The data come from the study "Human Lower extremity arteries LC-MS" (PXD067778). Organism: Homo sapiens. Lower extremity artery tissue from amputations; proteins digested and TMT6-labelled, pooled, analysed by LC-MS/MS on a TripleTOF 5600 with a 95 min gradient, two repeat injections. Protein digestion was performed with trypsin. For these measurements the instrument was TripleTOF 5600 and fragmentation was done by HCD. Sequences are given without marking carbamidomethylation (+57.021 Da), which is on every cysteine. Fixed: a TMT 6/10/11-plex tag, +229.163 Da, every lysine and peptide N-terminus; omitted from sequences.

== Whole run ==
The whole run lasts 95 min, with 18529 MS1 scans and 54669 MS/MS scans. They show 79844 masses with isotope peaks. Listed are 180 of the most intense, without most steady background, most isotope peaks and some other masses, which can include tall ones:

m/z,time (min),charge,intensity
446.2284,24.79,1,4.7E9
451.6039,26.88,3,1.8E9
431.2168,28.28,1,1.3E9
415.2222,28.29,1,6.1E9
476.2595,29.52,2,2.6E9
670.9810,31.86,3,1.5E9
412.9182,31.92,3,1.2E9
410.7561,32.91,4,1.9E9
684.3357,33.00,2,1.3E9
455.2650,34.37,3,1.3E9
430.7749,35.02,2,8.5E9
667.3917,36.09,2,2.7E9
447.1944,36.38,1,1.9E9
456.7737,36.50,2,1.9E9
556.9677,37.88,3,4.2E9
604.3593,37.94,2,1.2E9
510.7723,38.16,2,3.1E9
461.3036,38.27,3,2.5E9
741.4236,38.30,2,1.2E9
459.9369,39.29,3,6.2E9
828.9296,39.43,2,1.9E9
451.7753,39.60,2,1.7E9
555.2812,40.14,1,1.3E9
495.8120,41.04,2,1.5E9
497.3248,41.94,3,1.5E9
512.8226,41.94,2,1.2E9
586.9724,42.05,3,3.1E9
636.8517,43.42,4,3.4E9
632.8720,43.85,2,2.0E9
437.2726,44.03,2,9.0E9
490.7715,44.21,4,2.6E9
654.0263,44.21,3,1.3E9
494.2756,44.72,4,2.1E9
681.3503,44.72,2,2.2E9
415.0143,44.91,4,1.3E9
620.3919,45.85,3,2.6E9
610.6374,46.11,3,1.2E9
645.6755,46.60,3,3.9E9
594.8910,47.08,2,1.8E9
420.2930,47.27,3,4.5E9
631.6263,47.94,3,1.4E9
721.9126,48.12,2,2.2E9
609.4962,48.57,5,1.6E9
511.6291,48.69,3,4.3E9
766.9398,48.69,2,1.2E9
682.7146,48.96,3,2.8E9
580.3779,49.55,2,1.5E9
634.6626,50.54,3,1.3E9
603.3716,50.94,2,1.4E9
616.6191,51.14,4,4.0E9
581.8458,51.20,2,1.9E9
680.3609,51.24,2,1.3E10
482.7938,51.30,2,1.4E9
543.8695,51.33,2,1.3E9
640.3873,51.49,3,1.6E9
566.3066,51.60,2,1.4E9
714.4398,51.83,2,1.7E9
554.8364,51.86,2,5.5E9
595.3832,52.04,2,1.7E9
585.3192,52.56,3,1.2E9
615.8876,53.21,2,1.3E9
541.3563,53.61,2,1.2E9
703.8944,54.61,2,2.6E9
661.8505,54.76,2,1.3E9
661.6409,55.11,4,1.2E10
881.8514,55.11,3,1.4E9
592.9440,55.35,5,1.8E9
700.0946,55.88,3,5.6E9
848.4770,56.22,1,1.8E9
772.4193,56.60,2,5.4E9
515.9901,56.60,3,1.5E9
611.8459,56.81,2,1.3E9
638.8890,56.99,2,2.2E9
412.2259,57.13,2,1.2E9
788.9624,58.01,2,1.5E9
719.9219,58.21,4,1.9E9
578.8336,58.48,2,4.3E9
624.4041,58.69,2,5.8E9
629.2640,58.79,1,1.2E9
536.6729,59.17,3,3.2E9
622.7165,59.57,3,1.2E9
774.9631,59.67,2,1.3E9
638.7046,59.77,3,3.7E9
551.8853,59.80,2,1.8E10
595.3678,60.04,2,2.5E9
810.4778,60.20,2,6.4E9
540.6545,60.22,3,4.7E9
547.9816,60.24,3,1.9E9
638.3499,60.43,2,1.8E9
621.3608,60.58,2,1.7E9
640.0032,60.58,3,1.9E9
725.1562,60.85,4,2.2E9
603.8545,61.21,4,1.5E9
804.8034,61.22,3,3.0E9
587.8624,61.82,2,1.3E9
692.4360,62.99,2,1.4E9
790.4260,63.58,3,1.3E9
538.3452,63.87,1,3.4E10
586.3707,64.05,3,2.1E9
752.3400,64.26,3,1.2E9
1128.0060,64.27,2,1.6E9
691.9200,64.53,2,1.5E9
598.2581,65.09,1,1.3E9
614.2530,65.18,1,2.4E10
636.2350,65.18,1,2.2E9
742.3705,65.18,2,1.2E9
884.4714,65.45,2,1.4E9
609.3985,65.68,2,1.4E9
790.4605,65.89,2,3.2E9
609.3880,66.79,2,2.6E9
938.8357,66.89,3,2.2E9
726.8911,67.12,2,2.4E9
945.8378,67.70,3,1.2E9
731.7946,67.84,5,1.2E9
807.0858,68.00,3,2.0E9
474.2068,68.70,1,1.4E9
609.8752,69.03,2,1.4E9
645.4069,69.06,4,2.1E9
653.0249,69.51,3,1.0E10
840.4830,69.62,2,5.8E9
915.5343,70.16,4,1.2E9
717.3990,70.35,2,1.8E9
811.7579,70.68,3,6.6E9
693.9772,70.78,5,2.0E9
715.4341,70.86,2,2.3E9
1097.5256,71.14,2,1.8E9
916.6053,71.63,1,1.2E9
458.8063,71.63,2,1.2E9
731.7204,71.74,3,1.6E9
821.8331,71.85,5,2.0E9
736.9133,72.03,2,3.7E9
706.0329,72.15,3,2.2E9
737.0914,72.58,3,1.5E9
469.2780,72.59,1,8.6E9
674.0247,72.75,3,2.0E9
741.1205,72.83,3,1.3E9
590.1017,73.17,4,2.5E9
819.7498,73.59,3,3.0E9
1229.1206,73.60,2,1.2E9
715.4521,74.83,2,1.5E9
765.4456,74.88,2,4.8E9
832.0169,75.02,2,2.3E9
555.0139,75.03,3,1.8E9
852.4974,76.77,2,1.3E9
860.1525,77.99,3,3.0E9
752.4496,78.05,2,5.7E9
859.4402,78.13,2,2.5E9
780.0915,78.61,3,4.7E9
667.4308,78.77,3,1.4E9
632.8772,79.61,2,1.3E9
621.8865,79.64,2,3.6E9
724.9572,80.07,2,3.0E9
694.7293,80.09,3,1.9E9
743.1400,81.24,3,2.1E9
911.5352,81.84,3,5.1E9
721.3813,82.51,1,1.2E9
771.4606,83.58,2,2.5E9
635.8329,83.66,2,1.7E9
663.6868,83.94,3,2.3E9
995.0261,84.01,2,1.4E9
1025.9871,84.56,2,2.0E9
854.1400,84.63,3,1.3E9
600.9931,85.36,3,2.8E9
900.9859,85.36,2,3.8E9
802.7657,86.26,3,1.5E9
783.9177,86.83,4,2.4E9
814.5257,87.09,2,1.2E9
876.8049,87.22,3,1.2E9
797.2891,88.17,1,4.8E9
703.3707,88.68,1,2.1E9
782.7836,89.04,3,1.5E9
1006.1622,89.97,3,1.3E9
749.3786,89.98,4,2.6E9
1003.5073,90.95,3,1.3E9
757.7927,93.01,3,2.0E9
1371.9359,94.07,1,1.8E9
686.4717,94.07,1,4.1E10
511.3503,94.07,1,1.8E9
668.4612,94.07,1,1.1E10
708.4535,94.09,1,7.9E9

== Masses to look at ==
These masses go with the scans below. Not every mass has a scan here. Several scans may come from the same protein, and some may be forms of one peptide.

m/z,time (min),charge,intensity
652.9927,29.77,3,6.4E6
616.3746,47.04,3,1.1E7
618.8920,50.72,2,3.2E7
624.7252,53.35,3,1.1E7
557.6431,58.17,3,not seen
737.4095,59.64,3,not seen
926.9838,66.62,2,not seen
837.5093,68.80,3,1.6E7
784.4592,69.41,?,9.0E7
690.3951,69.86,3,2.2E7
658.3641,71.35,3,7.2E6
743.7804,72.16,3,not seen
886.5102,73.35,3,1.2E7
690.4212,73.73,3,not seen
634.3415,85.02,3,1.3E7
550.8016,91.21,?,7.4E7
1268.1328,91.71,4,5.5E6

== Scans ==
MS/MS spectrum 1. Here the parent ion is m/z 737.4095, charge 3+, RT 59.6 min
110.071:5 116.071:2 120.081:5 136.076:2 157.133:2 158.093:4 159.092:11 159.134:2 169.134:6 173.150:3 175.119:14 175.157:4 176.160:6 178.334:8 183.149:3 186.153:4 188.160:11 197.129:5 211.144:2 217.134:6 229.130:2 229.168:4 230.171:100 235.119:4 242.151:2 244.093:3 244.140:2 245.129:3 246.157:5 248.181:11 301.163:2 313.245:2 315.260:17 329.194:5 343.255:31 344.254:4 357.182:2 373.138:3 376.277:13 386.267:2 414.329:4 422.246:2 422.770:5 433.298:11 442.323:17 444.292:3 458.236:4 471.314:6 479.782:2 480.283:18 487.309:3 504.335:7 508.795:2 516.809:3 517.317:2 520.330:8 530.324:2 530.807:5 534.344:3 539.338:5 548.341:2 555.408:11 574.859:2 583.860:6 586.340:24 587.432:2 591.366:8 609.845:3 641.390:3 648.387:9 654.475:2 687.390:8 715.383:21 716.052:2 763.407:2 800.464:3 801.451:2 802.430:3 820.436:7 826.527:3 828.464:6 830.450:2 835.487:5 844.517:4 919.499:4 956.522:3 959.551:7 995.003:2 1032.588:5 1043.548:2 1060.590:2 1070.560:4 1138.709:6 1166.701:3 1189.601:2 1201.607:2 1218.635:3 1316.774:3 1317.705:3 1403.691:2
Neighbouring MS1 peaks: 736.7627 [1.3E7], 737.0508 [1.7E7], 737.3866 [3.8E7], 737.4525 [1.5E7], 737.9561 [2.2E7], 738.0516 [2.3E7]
Peaks accounted for: 120.081: imm(F), 159.092: imm(W), 230.171: tag ion, 376.277: y_1, 422.770: b_4^2, 433.298: y_2, 480.283: b_5^2, 520.330: y_3, 530.807: b_6^2, 587.432: b_1, 591.366: y_4, 826.527: b_4-H2O, 835.487: y_6, 959.551: b_5
Putative peptide: KAADDTWEPFASGK
Est. probability: 99%
Protein: Transthyretin (TTR, P02766)
Probably co-isolated: LQDEIQNMKEEM[+15.9949]AR/3 at m/z 737.05, with 175.119: y_1, 246.157: y_2, 471.314: b_2, 586.340: b_3, 715.383: b_4, 828.464: b_5, 956.522: b_6, 1201.607: b_8

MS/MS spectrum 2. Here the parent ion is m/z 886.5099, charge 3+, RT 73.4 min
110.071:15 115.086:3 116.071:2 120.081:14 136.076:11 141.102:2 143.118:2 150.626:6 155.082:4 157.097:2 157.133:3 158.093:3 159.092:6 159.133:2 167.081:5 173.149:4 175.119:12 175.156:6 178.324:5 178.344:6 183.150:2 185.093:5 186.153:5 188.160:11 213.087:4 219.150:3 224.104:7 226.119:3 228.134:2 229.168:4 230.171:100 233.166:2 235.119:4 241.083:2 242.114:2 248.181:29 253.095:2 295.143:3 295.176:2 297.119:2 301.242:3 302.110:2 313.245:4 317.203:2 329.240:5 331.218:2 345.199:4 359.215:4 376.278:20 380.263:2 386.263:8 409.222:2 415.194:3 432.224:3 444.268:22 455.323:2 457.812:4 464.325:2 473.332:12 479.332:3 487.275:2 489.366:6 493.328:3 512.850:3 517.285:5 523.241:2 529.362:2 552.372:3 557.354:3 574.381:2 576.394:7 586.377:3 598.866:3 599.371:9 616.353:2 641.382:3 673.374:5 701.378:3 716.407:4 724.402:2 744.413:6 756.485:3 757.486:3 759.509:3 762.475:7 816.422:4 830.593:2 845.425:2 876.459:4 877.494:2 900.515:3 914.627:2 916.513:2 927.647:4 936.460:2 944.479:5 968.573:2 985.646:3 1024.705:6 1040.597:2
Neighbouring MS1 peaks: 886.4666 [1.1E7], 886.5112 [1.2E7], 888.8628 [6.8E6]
Peaks accounted for: 159.092: imm(W), 230.171: tag ion, 301.242: a_1, 329.240: b_1, 376.278: y_1, 444.268: b_2, 457.812: b_4^2, 489.366: y_2, 493.328: b_5^2, 529.362: a_3, 557.354: b_3, 576.394: y_3, 599.371: b_7^2, 762.475: y_4, 877.494: y_5, 985.646: b_5
Putative peptide: VDIKAPDVEGQGLDWSLK
Est. probability: 99%
Protein: Neuroblast differentiation-associated protein AHNAK (AHNAK, Q09666)

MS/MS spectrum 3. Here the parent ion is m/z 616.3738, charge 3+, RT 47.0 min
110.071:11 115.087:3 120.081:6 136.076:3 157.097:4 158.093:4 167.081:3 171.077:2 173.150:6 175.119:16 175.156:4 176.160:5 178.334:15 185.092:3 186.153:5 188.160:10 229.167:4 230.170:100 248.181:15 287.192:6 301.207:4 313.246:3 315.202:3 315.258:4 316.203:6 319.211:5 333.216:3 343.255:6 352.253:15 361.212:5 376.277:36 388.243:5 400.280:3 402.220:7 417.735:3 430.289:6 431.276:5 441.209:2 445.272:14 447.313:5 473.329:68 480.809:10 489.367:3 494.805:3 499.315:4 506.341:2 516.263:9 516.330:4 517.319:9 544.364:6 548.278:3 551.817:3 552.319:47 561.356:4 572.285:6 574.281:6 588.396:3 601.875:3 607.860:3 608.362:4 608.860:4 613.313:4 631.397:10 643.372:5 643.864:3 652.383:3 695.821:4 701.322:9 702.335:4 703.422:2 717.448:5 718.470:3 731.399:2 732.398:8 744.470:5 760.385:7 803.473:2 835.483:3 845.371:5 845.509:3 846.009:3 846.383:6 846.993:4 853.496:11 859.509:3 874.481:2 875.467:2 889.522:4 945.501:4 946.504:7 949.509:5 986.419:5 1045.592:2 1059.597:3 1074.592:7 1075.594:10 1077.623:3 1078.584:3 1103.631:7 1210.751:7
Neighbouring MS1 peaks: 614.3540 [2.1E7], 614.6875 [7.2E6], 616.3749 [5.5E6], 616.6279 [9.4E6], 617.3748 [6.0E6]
Peaks accounted for: 230.170: tag ion, 316.203: y_4^2, 333.216: a_1, 361.212: b_1, 376.277: y_1, 445.272: b_4^2, 473.329: y_2, 494.805: b_5^2, 544.364: y_3, 552.319: b_6^2, 608.860: b_7^2, 631.397: y_4, 643.372: b_8-H2O^2, 643.864: b_8-NH3^2, 652.383: b_8^2, 718.470: b_2, 859.509: y_6, 1103.631: b_6
Putative peptide: MKGNVDISAPK
Est. probability: 99%
Protein: Neuroblast differentiation-associated protein AHNAK (AHNAK, Q09666)

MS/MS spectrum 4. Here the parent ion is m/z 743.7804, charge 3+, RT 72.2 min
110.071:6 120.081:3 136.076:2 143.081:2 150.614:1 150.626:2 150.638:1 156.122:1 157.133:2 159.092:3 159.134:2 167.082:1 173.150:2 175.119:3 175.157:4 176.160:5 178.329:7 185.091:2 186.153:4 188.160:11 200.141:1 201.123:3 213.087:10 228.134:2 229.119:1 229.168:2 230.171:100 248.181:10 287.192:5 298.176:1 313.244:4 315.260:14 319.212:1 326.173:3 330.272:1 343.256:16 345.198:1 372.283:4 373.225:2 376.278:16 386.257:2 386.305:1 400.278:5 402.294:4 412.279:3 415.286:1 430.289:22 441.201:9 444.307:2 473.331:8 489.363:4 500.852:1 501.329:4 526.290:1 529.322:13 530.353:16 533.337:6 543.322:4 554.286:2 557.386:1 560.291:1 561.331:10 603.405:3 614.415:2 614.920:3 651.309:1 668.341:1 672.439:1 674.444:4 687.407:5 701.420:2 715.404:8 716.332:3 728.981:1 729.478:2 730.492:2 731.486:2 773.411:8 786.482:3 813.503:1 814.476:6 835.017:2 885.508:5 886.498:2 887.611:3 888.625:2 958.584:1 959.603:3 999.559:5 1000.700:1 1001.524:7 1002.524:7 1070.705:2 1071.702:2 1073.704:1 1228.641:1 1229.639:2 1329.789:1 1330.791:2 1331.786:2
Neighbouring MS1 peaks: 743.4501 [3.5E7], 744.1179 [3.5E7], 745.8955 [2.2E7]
Peaks accounted for: nothing assigned
Putative peptide: none found

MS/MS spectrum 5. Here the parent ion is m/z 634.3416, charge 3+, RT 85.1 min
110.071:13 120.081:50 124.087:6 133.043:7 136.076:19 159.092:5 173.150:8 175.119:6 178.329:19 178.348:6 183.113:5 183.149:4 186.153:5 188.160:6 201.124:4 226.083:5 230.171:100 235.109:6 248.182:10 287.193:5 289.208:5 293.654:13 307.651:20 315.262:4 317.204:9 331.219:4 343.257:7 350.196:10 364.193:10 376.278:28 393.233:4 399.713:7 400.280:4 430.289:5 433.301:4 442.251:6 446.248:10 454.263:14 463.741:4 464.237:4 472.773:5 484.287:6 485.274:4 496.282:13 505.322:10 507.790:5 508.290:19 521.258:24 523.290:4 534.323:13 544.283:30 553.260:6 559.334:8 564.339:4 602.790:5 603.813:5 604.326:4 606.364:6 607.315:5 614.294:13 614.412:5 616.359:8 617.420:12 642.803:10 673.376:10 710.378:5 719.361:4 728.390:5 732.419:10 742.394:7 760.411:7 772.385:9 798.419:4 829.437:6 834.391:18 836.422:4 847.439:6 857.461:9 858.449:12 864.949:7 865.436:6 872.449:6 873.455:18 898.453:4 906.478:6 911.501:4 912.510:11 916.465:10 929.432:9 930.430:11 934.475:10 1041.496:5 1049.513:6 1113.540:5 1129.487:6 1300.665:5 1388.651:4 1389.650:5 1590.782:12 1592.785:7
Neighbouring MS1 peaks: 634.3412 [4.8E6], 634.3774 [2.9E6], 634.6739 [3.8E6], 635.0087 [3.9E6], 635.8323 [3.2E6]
Peaks accounted for: 159.092: imm(W), 230.171: tag ion, 289.208: a_1, 317.204: b_1, 376.278: y_1, 446.248: b_2, 534.323: y_7^2, 617.420: y_3, 719.361: b_4, 728.390: y_10^2, 834.391: b_5
Putative peptide: SEWSDLLSDLQK with a sodium ion in place of a proton (+21.982 Da); the site is not settled
Est. probability: 30%
Competing matches: another sequence or form 70%
Protein: ATP-dependent 6-phosphofructokinase, muscle type (PFKM, P08237), if the peptide is right

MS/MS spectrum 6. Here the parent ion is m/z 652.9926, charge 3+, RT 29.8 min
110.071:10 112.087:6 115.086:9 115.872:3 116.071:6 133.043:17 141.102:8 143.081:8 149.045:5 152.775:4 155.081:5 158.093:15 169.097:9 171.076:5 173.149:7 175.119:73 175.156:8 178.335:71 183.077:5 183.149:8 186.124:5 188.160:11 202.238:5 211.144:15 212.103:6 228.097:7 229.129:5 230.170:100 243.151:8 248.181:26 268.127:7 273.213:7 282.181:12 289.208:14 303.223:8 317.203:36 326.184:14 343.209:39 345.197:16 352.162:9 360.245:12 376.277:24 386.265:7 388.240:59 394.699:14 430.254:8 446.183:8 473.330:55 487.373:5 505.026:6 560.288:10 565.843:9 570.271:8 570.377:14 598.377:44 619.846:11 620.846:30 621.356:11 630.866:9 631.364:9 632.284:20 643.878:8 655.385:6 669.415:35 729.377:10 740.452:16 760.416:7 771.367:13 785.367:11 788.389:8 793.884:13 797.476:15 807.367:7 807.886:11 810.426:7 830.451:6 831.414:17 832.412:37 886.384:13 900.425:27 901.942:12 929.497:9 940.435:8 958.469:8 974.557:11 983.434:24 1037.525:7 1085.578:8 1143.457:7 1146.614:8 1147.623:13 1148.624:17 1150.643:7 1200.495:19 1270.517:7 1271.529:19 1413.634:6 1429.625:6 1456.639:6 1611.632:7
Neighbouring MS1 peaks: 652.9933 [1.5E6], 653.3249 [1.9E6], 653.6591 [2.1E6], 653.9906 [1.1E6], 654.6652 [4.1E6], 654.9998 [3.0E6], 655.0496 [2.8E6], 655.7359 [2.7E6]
Peaks accounted for: 112.087: imm(R-NH3), 133.043: imm(C(cam)), 158.093: y_1-NH3, 175.119: y_1, 229.129: y_2-NH3, 230.170: tag ion, 282.181: internal APL, 289.208: a_1, 317.203: b_1, 326.184: y_3-NH3, 343.209: y_3, 360.245: a_2, 388.240: b_2, 394.699: y_6^2, 446.183: internal RCE, 570.271: internal PLAAGC, 598.377: b_4, 632.284: y_5, 669.415: b_5, 740.452: b_6, 785.367: y_14^2, 788.389: y_6, 797.476: b_7, 807.886: b_13^2, 886.384: y_7-NH3, 983.434: y_8-NH3, 1200.495: y_10-NH3, 1271.529: y_11-NH3
Putative peptide: SAPLAAGCPDRCEPAR
Est. probability: 99%
Protein: Serine protease HTRA1 (HTRA1, Q92743)

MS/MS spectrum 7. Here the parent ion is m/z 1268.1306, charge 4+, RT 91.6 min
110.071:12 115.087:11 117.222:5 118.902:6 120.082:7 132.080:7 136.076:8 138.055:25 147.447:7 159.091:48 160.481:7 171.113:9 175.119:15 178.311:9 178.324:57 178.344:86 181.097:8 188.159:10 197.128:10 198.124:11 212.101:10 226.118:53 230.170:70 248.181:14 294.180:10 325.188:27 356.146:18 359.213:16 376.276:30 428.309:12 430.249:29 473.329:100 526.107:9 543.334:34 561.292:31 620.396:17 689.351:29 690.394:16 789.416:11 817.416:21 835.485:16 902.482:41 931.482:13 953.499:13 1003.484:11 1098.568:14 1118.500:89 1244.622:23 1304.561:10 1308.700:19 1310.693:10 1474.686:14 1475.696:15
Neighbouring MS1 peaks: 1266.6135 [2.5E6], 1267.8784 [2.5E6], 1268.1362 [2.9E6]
Peaks accounted for: 110.071: imm(H), 120.082: imm(F), 136.076: imm(Y), 159.091: imm(W), 171.113: internal LG, 197.128: internal VP, 230.170: tag ion, 356.146: internal PEE, 359.213: b_1, 376.276: y_1, 430.249: b_2, 473.329: y_2, 561.292: b_3, 620.396: y_3, 689.351: b_4, 789.416: a_5, 817.416: b_5, 835.485: y_5, 1003.484: b_7, 1118.500: b_8, 1244.622: y_19^2, 1474.686: b_11, 1475.696: b_11 13C
Putative peptide: EAMQQADDWLGVPQ[+0.9840]VITPEEIIHPDVDEHSVM[+15.9949]TYLSQFPK isolated at M+1
Est. probability: 30%
Competing matches: EAMQQADDWLGVPQVITPEEIIHPDVDEHSVM[+15.9949]TYLSQFPK isolated at M+2 30%; EAMQQADDWLGVPQVITPEEIIHP[+15.9949]DVDEHSVMTYLSQFPK isolated at M+2 15%; another sequence or form 25%
Protein: Filamin-B (FLNB, O75369), if the peptide is right

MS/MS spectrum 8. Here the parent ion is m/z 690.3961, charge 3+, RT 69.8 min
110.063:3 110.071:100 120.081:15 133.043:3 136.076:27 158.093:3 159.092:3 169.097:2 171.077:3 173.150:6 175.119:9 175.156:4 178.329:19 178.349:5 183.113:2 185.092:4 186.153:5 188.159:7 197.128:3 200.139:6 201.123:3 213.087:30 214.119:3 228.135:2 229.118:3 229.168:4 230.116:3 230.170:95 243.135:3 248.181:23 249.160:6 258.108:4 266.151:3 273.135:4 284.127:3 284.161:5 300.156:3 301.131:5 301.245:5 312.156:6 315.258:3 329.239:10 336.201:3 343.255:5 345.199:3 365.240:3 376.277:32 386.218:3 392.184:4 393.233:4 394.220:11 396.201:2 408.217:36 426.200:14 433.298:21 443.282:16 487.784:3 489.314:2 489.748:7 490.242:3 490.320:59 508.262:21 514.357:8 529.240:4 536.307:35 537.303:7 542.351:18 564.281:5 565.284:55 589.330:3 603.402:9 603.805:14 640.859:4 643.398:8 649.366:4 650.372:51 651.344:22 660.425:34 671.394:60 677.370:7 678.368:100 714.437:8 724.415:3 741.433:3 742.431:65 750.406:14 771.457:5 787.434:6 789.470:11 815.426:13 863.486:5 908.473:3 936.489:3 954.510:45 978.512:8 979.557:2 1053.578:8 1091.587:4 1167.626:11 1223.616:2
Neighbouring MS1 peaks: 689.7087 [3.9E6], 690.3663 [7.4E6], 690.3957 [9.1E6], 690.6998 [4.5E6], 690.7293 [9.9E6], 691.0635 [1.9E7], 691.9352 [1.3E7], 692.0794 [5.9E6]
Peaks accounted for: 228.135: internal GLG, 230.170: tag ion, 284.127: internal APD, 300.156: internal VEA, 301.245: a_1, 312.156: internal PDV, 329.239: b_1, 376.277: y_1, 426.200: internal PDVN, 433.298: y_2, 443.282: b_2, 490.320: y_3, 514.357: a_3, 542.351: b_3, 603.402: y_4, 643.398: y_5-NH3, 660.425: y_5, 671.394: b_4, 714.437: a_5, 724.415: b_5-H2O, 742.431: b_5, 771.457: y_6-H2O, 789.470: y_6, 954.510: b_7, 1053.578: b_8, 1167.626: b_9
Putative peptide: VNVEAPDVNLEGLGGK
Est. probability: 99%
Protein: Neuroblast differentiation-associated protein AHNAK (AHNAK, Q09666)

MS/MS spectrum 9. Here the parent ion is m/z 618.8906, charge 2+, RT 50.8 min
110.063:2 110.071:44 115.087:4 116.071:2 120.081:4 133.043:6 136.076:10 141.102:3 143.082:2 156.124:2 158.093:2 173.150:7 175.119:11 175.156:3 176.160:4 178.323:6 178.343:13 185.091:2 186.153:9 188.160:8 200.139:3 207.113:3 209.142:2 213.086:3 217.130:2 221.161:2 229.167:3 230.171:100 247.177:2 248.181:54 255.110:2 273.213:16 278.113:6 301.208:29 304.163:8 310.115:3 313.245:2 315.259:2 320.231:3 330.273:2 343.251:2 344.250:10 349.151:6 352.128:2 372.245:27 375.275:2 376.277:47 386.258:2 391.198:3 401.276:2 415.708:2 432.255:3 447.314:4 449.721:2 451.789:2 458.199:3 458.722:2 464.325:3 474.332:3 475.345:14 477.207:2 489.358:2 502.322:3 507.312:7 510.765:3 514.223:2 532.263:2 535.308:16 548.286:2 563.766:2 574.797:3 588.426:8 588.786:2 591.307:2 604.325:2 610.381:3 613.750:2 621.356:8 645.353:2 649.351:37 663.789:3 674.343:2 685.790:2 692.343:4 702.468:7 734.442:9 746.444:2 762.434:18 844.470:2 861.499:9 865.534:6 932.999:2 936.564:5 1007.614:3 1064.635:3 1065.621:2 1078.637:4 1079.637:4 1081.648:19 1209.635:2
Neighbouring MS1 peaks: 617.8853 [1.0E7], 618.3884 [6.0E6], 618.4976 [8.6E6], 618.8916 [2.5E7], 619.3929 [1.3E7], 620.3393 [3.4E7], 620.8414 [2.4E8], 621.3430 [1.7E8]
Peaks accounted for: 136.076: imm(Y), 230.171: tag ion, 273.213: a_1, 301.208: b_1, 344.250: a_2, 349.151: internal AYN, 372.245: b_2, 376.277: y_1, 391.198: internal YNL, 475.345: y_2, 507.312: a_3, 535.308: b_3, 588.426: y_3, 610.381: precursor-NH3^2, 621.356: a_4, 649.351: b_4, 702.468: y_4, 734.442: a_5, 762.434: b_5, 844.470: b_6-NH3, 861.499: b_6, 865.534: y_5, 936.564: y_6
Putative peptide: AAYNLVK
Est. probability: 99%
Protein: ATP-dependent 6-phosphofructokinase, muscle type (PFKM, P08237)

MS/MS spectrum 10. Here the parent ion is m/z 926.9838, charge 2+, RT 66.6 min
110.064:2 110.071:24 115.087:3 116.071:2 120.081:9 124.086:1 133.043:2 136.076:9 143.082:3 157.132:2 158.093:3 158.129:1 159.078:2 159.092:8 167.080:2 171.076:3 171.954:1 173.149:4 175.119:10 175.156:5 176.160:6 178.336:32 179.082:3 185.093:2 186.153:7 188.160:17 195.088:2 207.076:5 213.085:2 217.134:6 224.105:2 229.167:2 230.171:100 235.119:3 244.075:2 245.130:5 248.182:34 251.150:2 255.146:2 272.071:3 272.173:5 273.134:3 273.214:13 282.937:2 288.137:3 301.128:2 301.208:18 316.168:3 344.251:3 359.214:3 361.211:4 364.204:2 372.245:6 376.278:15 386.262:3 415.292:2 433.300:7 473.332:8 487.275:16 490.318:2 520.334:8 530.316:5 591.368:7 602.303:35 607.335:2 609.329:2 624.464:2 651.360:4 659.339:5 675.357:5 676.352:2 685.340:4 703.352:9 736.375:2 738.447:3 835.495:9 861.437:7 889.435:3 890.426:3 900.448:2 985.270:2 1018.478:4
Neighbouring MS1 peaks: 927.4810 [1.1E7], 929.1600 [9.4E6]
Compared with scan 1, this peptide measures about 357.25 Da lighter. Recurring here: that scan's y_1, y_2, y_3, y_4 and y_6. Shifted by that mass: that scan's b_5 to 602.303 (b_4 here).
Peaks accounted for: 120.081: imm(F), 159.092: imm(W), 230.171: tag ion, 273.214: a_1, 301.208: b_1, 316.168: internal PFA, 344.251: a_2, 372.245: b_2, 376.278: y_1, 415.292: y_2-H2O, 433.300: y_2, 487.275: b_3, 520.334: y_3, 591.368: y_4, 602.303: b_4, 675.357: a_5, 685.340: b_5-H2O, 703.352: b_5, 738.447: y_5, 835.495: y_6, 861.437: a_6, 889.435: b_6, 1018.478: b_7
Putative peptide: AADDTWEPFASGK
Est. probability: 99%
Protein: Transthyretin (TTR, P02766)

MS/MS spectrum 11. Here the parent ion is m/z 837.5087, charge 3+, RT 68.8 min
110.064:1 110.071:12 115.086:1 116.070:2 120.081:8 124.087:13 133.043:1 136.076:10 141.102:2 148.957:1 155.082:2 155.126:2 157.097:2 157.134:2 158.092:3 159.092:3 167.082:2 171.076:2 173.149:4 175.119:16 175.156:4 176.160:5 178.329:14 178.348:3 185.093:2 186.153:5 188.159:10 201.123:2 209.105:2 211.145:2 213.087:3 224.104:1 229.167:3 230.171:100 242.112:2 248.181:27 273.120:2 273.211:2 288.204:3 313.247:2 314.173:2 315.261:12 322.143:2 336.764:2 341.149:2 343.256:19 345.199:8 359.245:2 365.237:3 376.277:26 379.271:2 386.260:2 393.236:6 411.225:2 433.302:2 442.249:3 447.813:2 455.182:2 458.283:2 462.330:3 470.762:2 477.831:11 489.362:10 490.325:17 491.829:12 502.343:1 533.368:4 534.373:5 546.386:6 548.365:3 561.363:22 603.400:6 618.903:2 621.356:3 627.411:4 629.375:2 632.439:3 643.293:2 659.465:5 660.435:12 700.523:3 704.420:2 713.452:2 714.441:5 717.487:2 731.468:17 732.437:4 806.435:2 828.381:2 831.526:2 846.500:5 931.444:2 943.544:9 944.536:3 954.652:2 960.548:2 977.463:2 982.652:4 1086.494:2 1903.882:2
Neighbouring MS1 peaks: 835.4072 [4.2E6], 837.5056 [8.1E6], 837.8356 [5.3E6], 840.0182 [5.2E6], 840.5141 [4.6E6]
Peaks accounted for: 230.171: tag ion, 315.261: a_1, 343.256: b_1, 359.245: y_1-NH3, 376.277: y_1, 379.271: b_3^2, 489.362: y_2, 491.829: b_5^2, 546.386: y_3, 548.365: b_6^2, 618.903: b_8-NH3^2, 627.411: b_8^2, 629.375: y_10^2, 659.465: y_4, 700.523: b_2, 831.526: y_6, 943.544: y_7-NH3, 954.652: a_5, 960.548: y_7, 982.652: b_5
Putative peptide: LKGPQITGPSLEGDLGLK
Est. probability: 99%
Protein: Neuroblast differentiation-associated protein AHNAK (AHNAK, Q09666)

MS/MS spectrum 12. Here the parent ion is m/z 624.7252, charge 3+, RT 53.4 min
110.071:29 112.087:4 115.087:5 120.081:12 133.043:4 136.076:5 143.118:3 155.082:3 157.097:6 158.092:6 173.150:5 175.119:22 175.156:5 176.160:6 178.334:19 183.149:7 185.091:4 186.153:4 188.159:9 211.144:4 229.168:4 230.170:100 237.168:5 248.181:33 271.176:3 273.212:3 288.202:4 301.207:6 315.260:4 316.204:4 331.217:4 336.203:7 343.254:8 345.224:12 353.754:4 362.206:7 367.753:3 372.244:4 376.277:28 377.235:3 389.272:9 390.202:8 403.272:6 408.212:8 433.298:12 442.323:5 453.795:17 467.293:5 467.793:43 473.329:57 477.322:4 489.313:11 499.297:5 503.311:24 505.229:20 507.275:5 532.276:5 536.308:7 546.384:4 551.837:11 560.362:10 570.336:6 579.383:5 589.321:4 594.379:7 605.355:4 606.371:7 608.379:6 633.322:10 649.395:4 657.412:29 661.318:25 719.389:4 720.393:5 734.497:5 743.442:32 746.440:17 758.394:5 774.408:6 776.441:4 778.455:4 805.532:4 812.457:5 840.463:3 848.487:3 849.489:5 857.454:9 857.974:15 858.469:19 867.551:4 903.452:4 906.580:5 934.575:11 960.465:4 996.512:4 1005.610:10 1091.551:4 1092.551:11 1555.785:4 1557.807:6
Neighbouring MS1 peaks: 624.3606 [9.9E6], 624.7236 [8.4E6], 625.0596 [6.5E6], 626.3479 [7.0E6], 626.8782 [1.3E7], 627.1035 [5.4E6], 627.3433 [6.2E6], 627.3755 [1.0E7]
Peaks accounted for: 120.081: imm(F), 230.170: tag ion, 237.168: y_2^2, 367.753: b_2^2, 376.277: y_1, 377.235: b_1, 403.272: b_3^2, 467.793: b_4^2, 473.329: y_2, 503.311: b_5^2, 551.837: b_6^2, 560.362: y_3, 608.379: b_7^2, 657.412: y_4, 734.497: b_2, 805.532: b_3, 867.551: y_6, 906.580: a_4, 934.575: b_4, 1005.610: b_5
Putative peptide: FKAEAPLPSPK
Est. probability: 99%
Protein: Neuroblast differentiation-associated protein AHNAK (AHNAK, Q09666)

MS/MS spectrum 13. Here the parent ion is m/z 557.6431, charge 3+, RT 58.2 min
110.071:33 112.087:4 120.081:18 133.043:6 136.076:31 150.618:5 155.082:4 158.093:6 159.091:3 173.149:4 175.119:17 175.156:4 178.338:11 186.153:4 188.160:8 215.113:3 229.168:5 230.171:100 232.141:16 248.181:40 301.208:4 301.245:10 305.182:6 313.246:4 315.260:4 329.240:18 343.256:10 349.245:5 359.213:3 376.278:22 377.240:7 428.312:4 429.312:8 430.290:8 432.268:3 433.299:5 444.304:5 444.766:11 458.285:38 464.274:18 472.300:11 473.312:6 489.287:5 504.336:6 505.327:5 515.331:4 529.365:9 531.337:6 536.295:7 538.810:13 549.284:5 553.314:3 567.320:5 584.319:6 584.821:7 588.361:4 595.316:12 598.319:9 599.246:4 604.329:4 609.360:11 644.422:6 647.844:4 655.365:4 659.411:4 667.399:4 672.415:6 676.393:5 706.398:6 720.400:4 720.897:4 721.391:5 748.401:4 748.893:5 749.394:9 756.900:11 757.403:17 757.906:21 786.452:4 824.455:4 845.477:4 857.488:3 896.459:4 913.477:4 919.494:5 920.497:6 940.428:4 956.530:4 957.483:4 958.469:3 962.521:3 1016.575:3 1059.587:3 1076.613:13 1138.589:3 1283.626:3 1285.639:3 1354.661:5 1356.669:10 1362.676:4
Peaks accounted for: 112.087: imm(R-NH3), 120.081: imm(F), 158.093: y_1-NH3, 175.119: y_1, 215.113: y_2-NH3, 230.171: tag ion, 232.141: y_2, 349.245: a_1, 377.240: b_1, 464.274: b_2, 538.810: y_8^2, 567.320: a_3, 595.316: b_3, 604.329: y_9^2, 647.844: y_10^2, 720.400: b_9^2, 720.897: b_9^2 13C, 721.391: a_5, 749.394: b_5, 896.459: b_6, 962.521: y_7-NH3, 1059.587: y_8-NH3, 1076.613: y_8
Putative peptide: FSMPGFKGEGR
Est. probability: 99%
Protein: Neuroblast differentiation-associated protein AHNAK (AHNAK, Q09666)

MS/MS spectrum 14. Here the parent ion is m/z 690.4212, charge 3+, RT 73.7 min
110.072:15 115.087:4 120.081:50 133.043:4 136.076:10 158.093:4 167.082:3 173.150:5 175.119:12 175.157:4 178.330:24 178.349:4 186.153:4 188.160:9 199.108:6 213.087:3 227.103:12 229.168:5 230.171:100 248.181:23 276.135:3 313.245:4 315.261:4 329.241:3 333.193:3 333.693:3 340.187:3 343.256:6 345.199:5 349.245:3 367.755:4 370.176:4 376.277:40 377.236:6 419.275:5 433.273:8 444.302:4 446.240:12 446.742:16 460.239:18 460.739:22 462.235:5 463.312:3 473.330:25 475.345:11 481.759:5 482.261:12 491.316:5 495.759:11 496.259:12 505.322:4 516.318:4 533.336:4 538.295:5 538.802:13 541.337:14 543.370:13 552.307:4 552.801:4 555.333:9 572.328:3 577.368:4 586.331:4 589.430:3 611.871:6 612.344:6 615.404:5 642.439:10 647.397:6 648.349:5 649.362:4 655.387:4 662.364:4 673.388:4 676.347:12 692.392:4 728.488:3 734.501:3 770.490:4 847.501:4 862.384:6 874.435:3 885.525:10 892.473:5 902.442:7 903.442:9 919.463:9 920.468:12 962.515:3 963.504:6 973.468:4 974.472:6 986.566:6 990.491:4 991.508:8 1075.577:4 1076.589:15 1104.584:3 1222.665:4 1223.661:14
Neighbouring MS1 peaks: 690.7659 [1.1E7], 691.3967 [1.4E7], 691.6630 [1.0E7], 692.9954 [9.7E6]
Peaks accounted for: 120.081: imm(F), 230.171: tag ion, 349.245: a_1, 367.755: b_2^2, 376.277: y_1, 377.236: b_1, 433.273: b_3^2, 473.330: y_2, 555.333: b_5^2, 611.871: b_6^2, 647.397: y_4, 655.387: b_7^2, 734.501: b_2, 847.501: y_6
Putative peptide: FKMPFLSISSPK
Est. probability: 99%
Protein: Neuroblast differentiation-associated protein AHNAK (AHNAK, Q09666)

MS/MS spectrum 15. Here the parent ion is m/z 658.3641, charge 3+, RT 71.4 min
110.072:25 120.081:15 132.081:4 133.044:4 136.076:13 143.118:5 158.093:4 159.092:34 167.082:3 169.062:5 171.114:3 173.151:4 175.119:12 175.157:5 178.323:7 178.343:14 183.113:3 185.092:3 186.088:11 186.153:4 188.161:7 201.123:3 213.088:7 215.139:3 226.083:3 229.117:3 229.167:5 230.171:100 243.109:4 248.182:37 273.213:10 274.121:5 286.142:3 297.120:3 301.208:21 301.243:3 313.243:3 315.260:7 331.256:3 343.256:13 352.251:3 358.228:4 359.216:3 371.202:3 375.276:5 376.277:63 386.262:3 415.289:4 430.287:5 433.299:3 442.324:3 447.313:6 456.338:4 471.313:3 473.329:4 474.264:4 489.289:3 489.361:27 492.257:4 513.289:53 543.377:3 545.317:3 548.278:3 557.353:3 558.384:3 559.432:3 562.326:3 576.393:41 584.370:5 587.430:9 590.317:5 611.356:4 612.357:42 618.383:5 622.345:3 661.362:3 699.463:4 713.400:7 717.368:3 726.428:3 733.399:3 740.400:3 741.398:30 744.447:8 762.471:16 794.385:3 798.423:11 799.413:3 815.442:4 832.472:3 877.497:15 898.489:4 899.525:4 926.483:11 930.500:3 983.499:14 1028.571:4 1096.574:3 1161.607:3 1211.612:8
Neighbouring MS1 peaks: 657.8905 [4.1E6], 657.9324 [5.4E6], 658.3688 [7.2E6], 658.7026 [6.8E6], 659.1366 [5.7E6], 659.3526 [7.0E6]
Compared with scan 2, this peptide measures about 684.44 Da lighter. The peaks in common include scan 2's y_1, y_2, y_3, y_4 and y_5. Moved by the same mass: that scan's b_5 to 301.208 (b_1 here).
Peaks accounted for: 143.118: internal GL-CO, 158.093: internal GQ-CO, 159.092: imm(W), 171.114: internal GL, 183.113: internal SL-H2O, 185.092: internal PD-CO, 186.088: internal GQ, 201.123: internal SL, 213.088: internal PD, 229.117: internal VE, 230.171: tag ion, 243.109: internal GQG, 273.213: a_1, 274.121: internal WS, 286.142: internal VEG, 301.208: b_1, 376.277: y_1, 489.361: y_2, 513.289: b_3, 558.384: y_3-H2O, 576.393: y_3, 612.357: b_4, 713.400: a_5, 741.398: b_5, 762.471: y_4, 798.423: b_6, 877.497: y_5, 898.489: a_7, 926.483: b_7, 983.499: b_8, 1211.612: b_10
Putative peptide: APDVEGQGLDWSLK
Est. probability: 99%
Protein: Neuroblast differentiation-associated protein AHNAK (AHNAK, Q09666)

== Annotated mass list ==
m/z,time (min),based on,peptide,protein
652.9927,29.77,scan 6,SAPLAAGCPDRCEPAR,HTRA1
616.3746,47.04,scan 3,MKGNVDISAPK,AHNAK
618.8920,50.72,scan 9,AAYNLVK,PFKM
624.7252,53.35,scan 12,FKAEAPLPSPK,AHNAK
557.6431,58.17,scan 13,FSMPGFKGEGR,AHNAK
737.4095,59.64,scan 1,KAADDTWEPFASGK,TTR
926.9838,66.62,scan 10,AADDTWEPFASGK,TTR
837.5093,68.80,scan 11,LKGPQITGPSLEGDLGLK,AHNAK
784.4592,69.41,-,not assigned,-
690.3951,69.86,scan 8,VNVEAPDVNLEGLGGK,AHNAK
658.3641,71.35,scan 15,APDVEGQGLDWSLK,AHNAK
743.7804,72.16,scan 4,not assigned,-
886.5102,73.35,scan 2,VDIKAPDVEGQGLDWSLK,AHNAK
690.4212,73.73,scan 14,FKMPFLSISSPK,AHNAK
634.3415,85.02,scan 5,"SEWSDLLSDLQK plus a sodium ion in place of a proton (+21.982 Da), site not determined (only a guess)","PFKM, if the peptide is right"
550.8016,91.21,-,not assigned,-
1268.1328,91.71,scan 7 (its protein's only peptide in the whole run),EAMQQADDWLGVPQ[+0.9840]VITPEEIIHPDVDEHSVM[+15.9949]TYLSQFPK isolated at M+1 (only a guess),"FLNB, if the peptide is right (rests on one peptide)"

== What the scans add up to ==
- Scans 1 and 10: 2 peptides of Transthyretin (TTR, P02766). These scans cover residues 55-68 of its 147 residues.
- Scans 2, 3, 8, 11, 12, 13, 14 and 15: 8 peptides of Neuroblast differentiation-associated protein AHNAK (AHNAK, Q09666). These scans cover residues 370-387, 664-679, 1081-1091, 1108-1125, 1262-1272, 3403-3414 and 5102-5112 of its 5890 residues.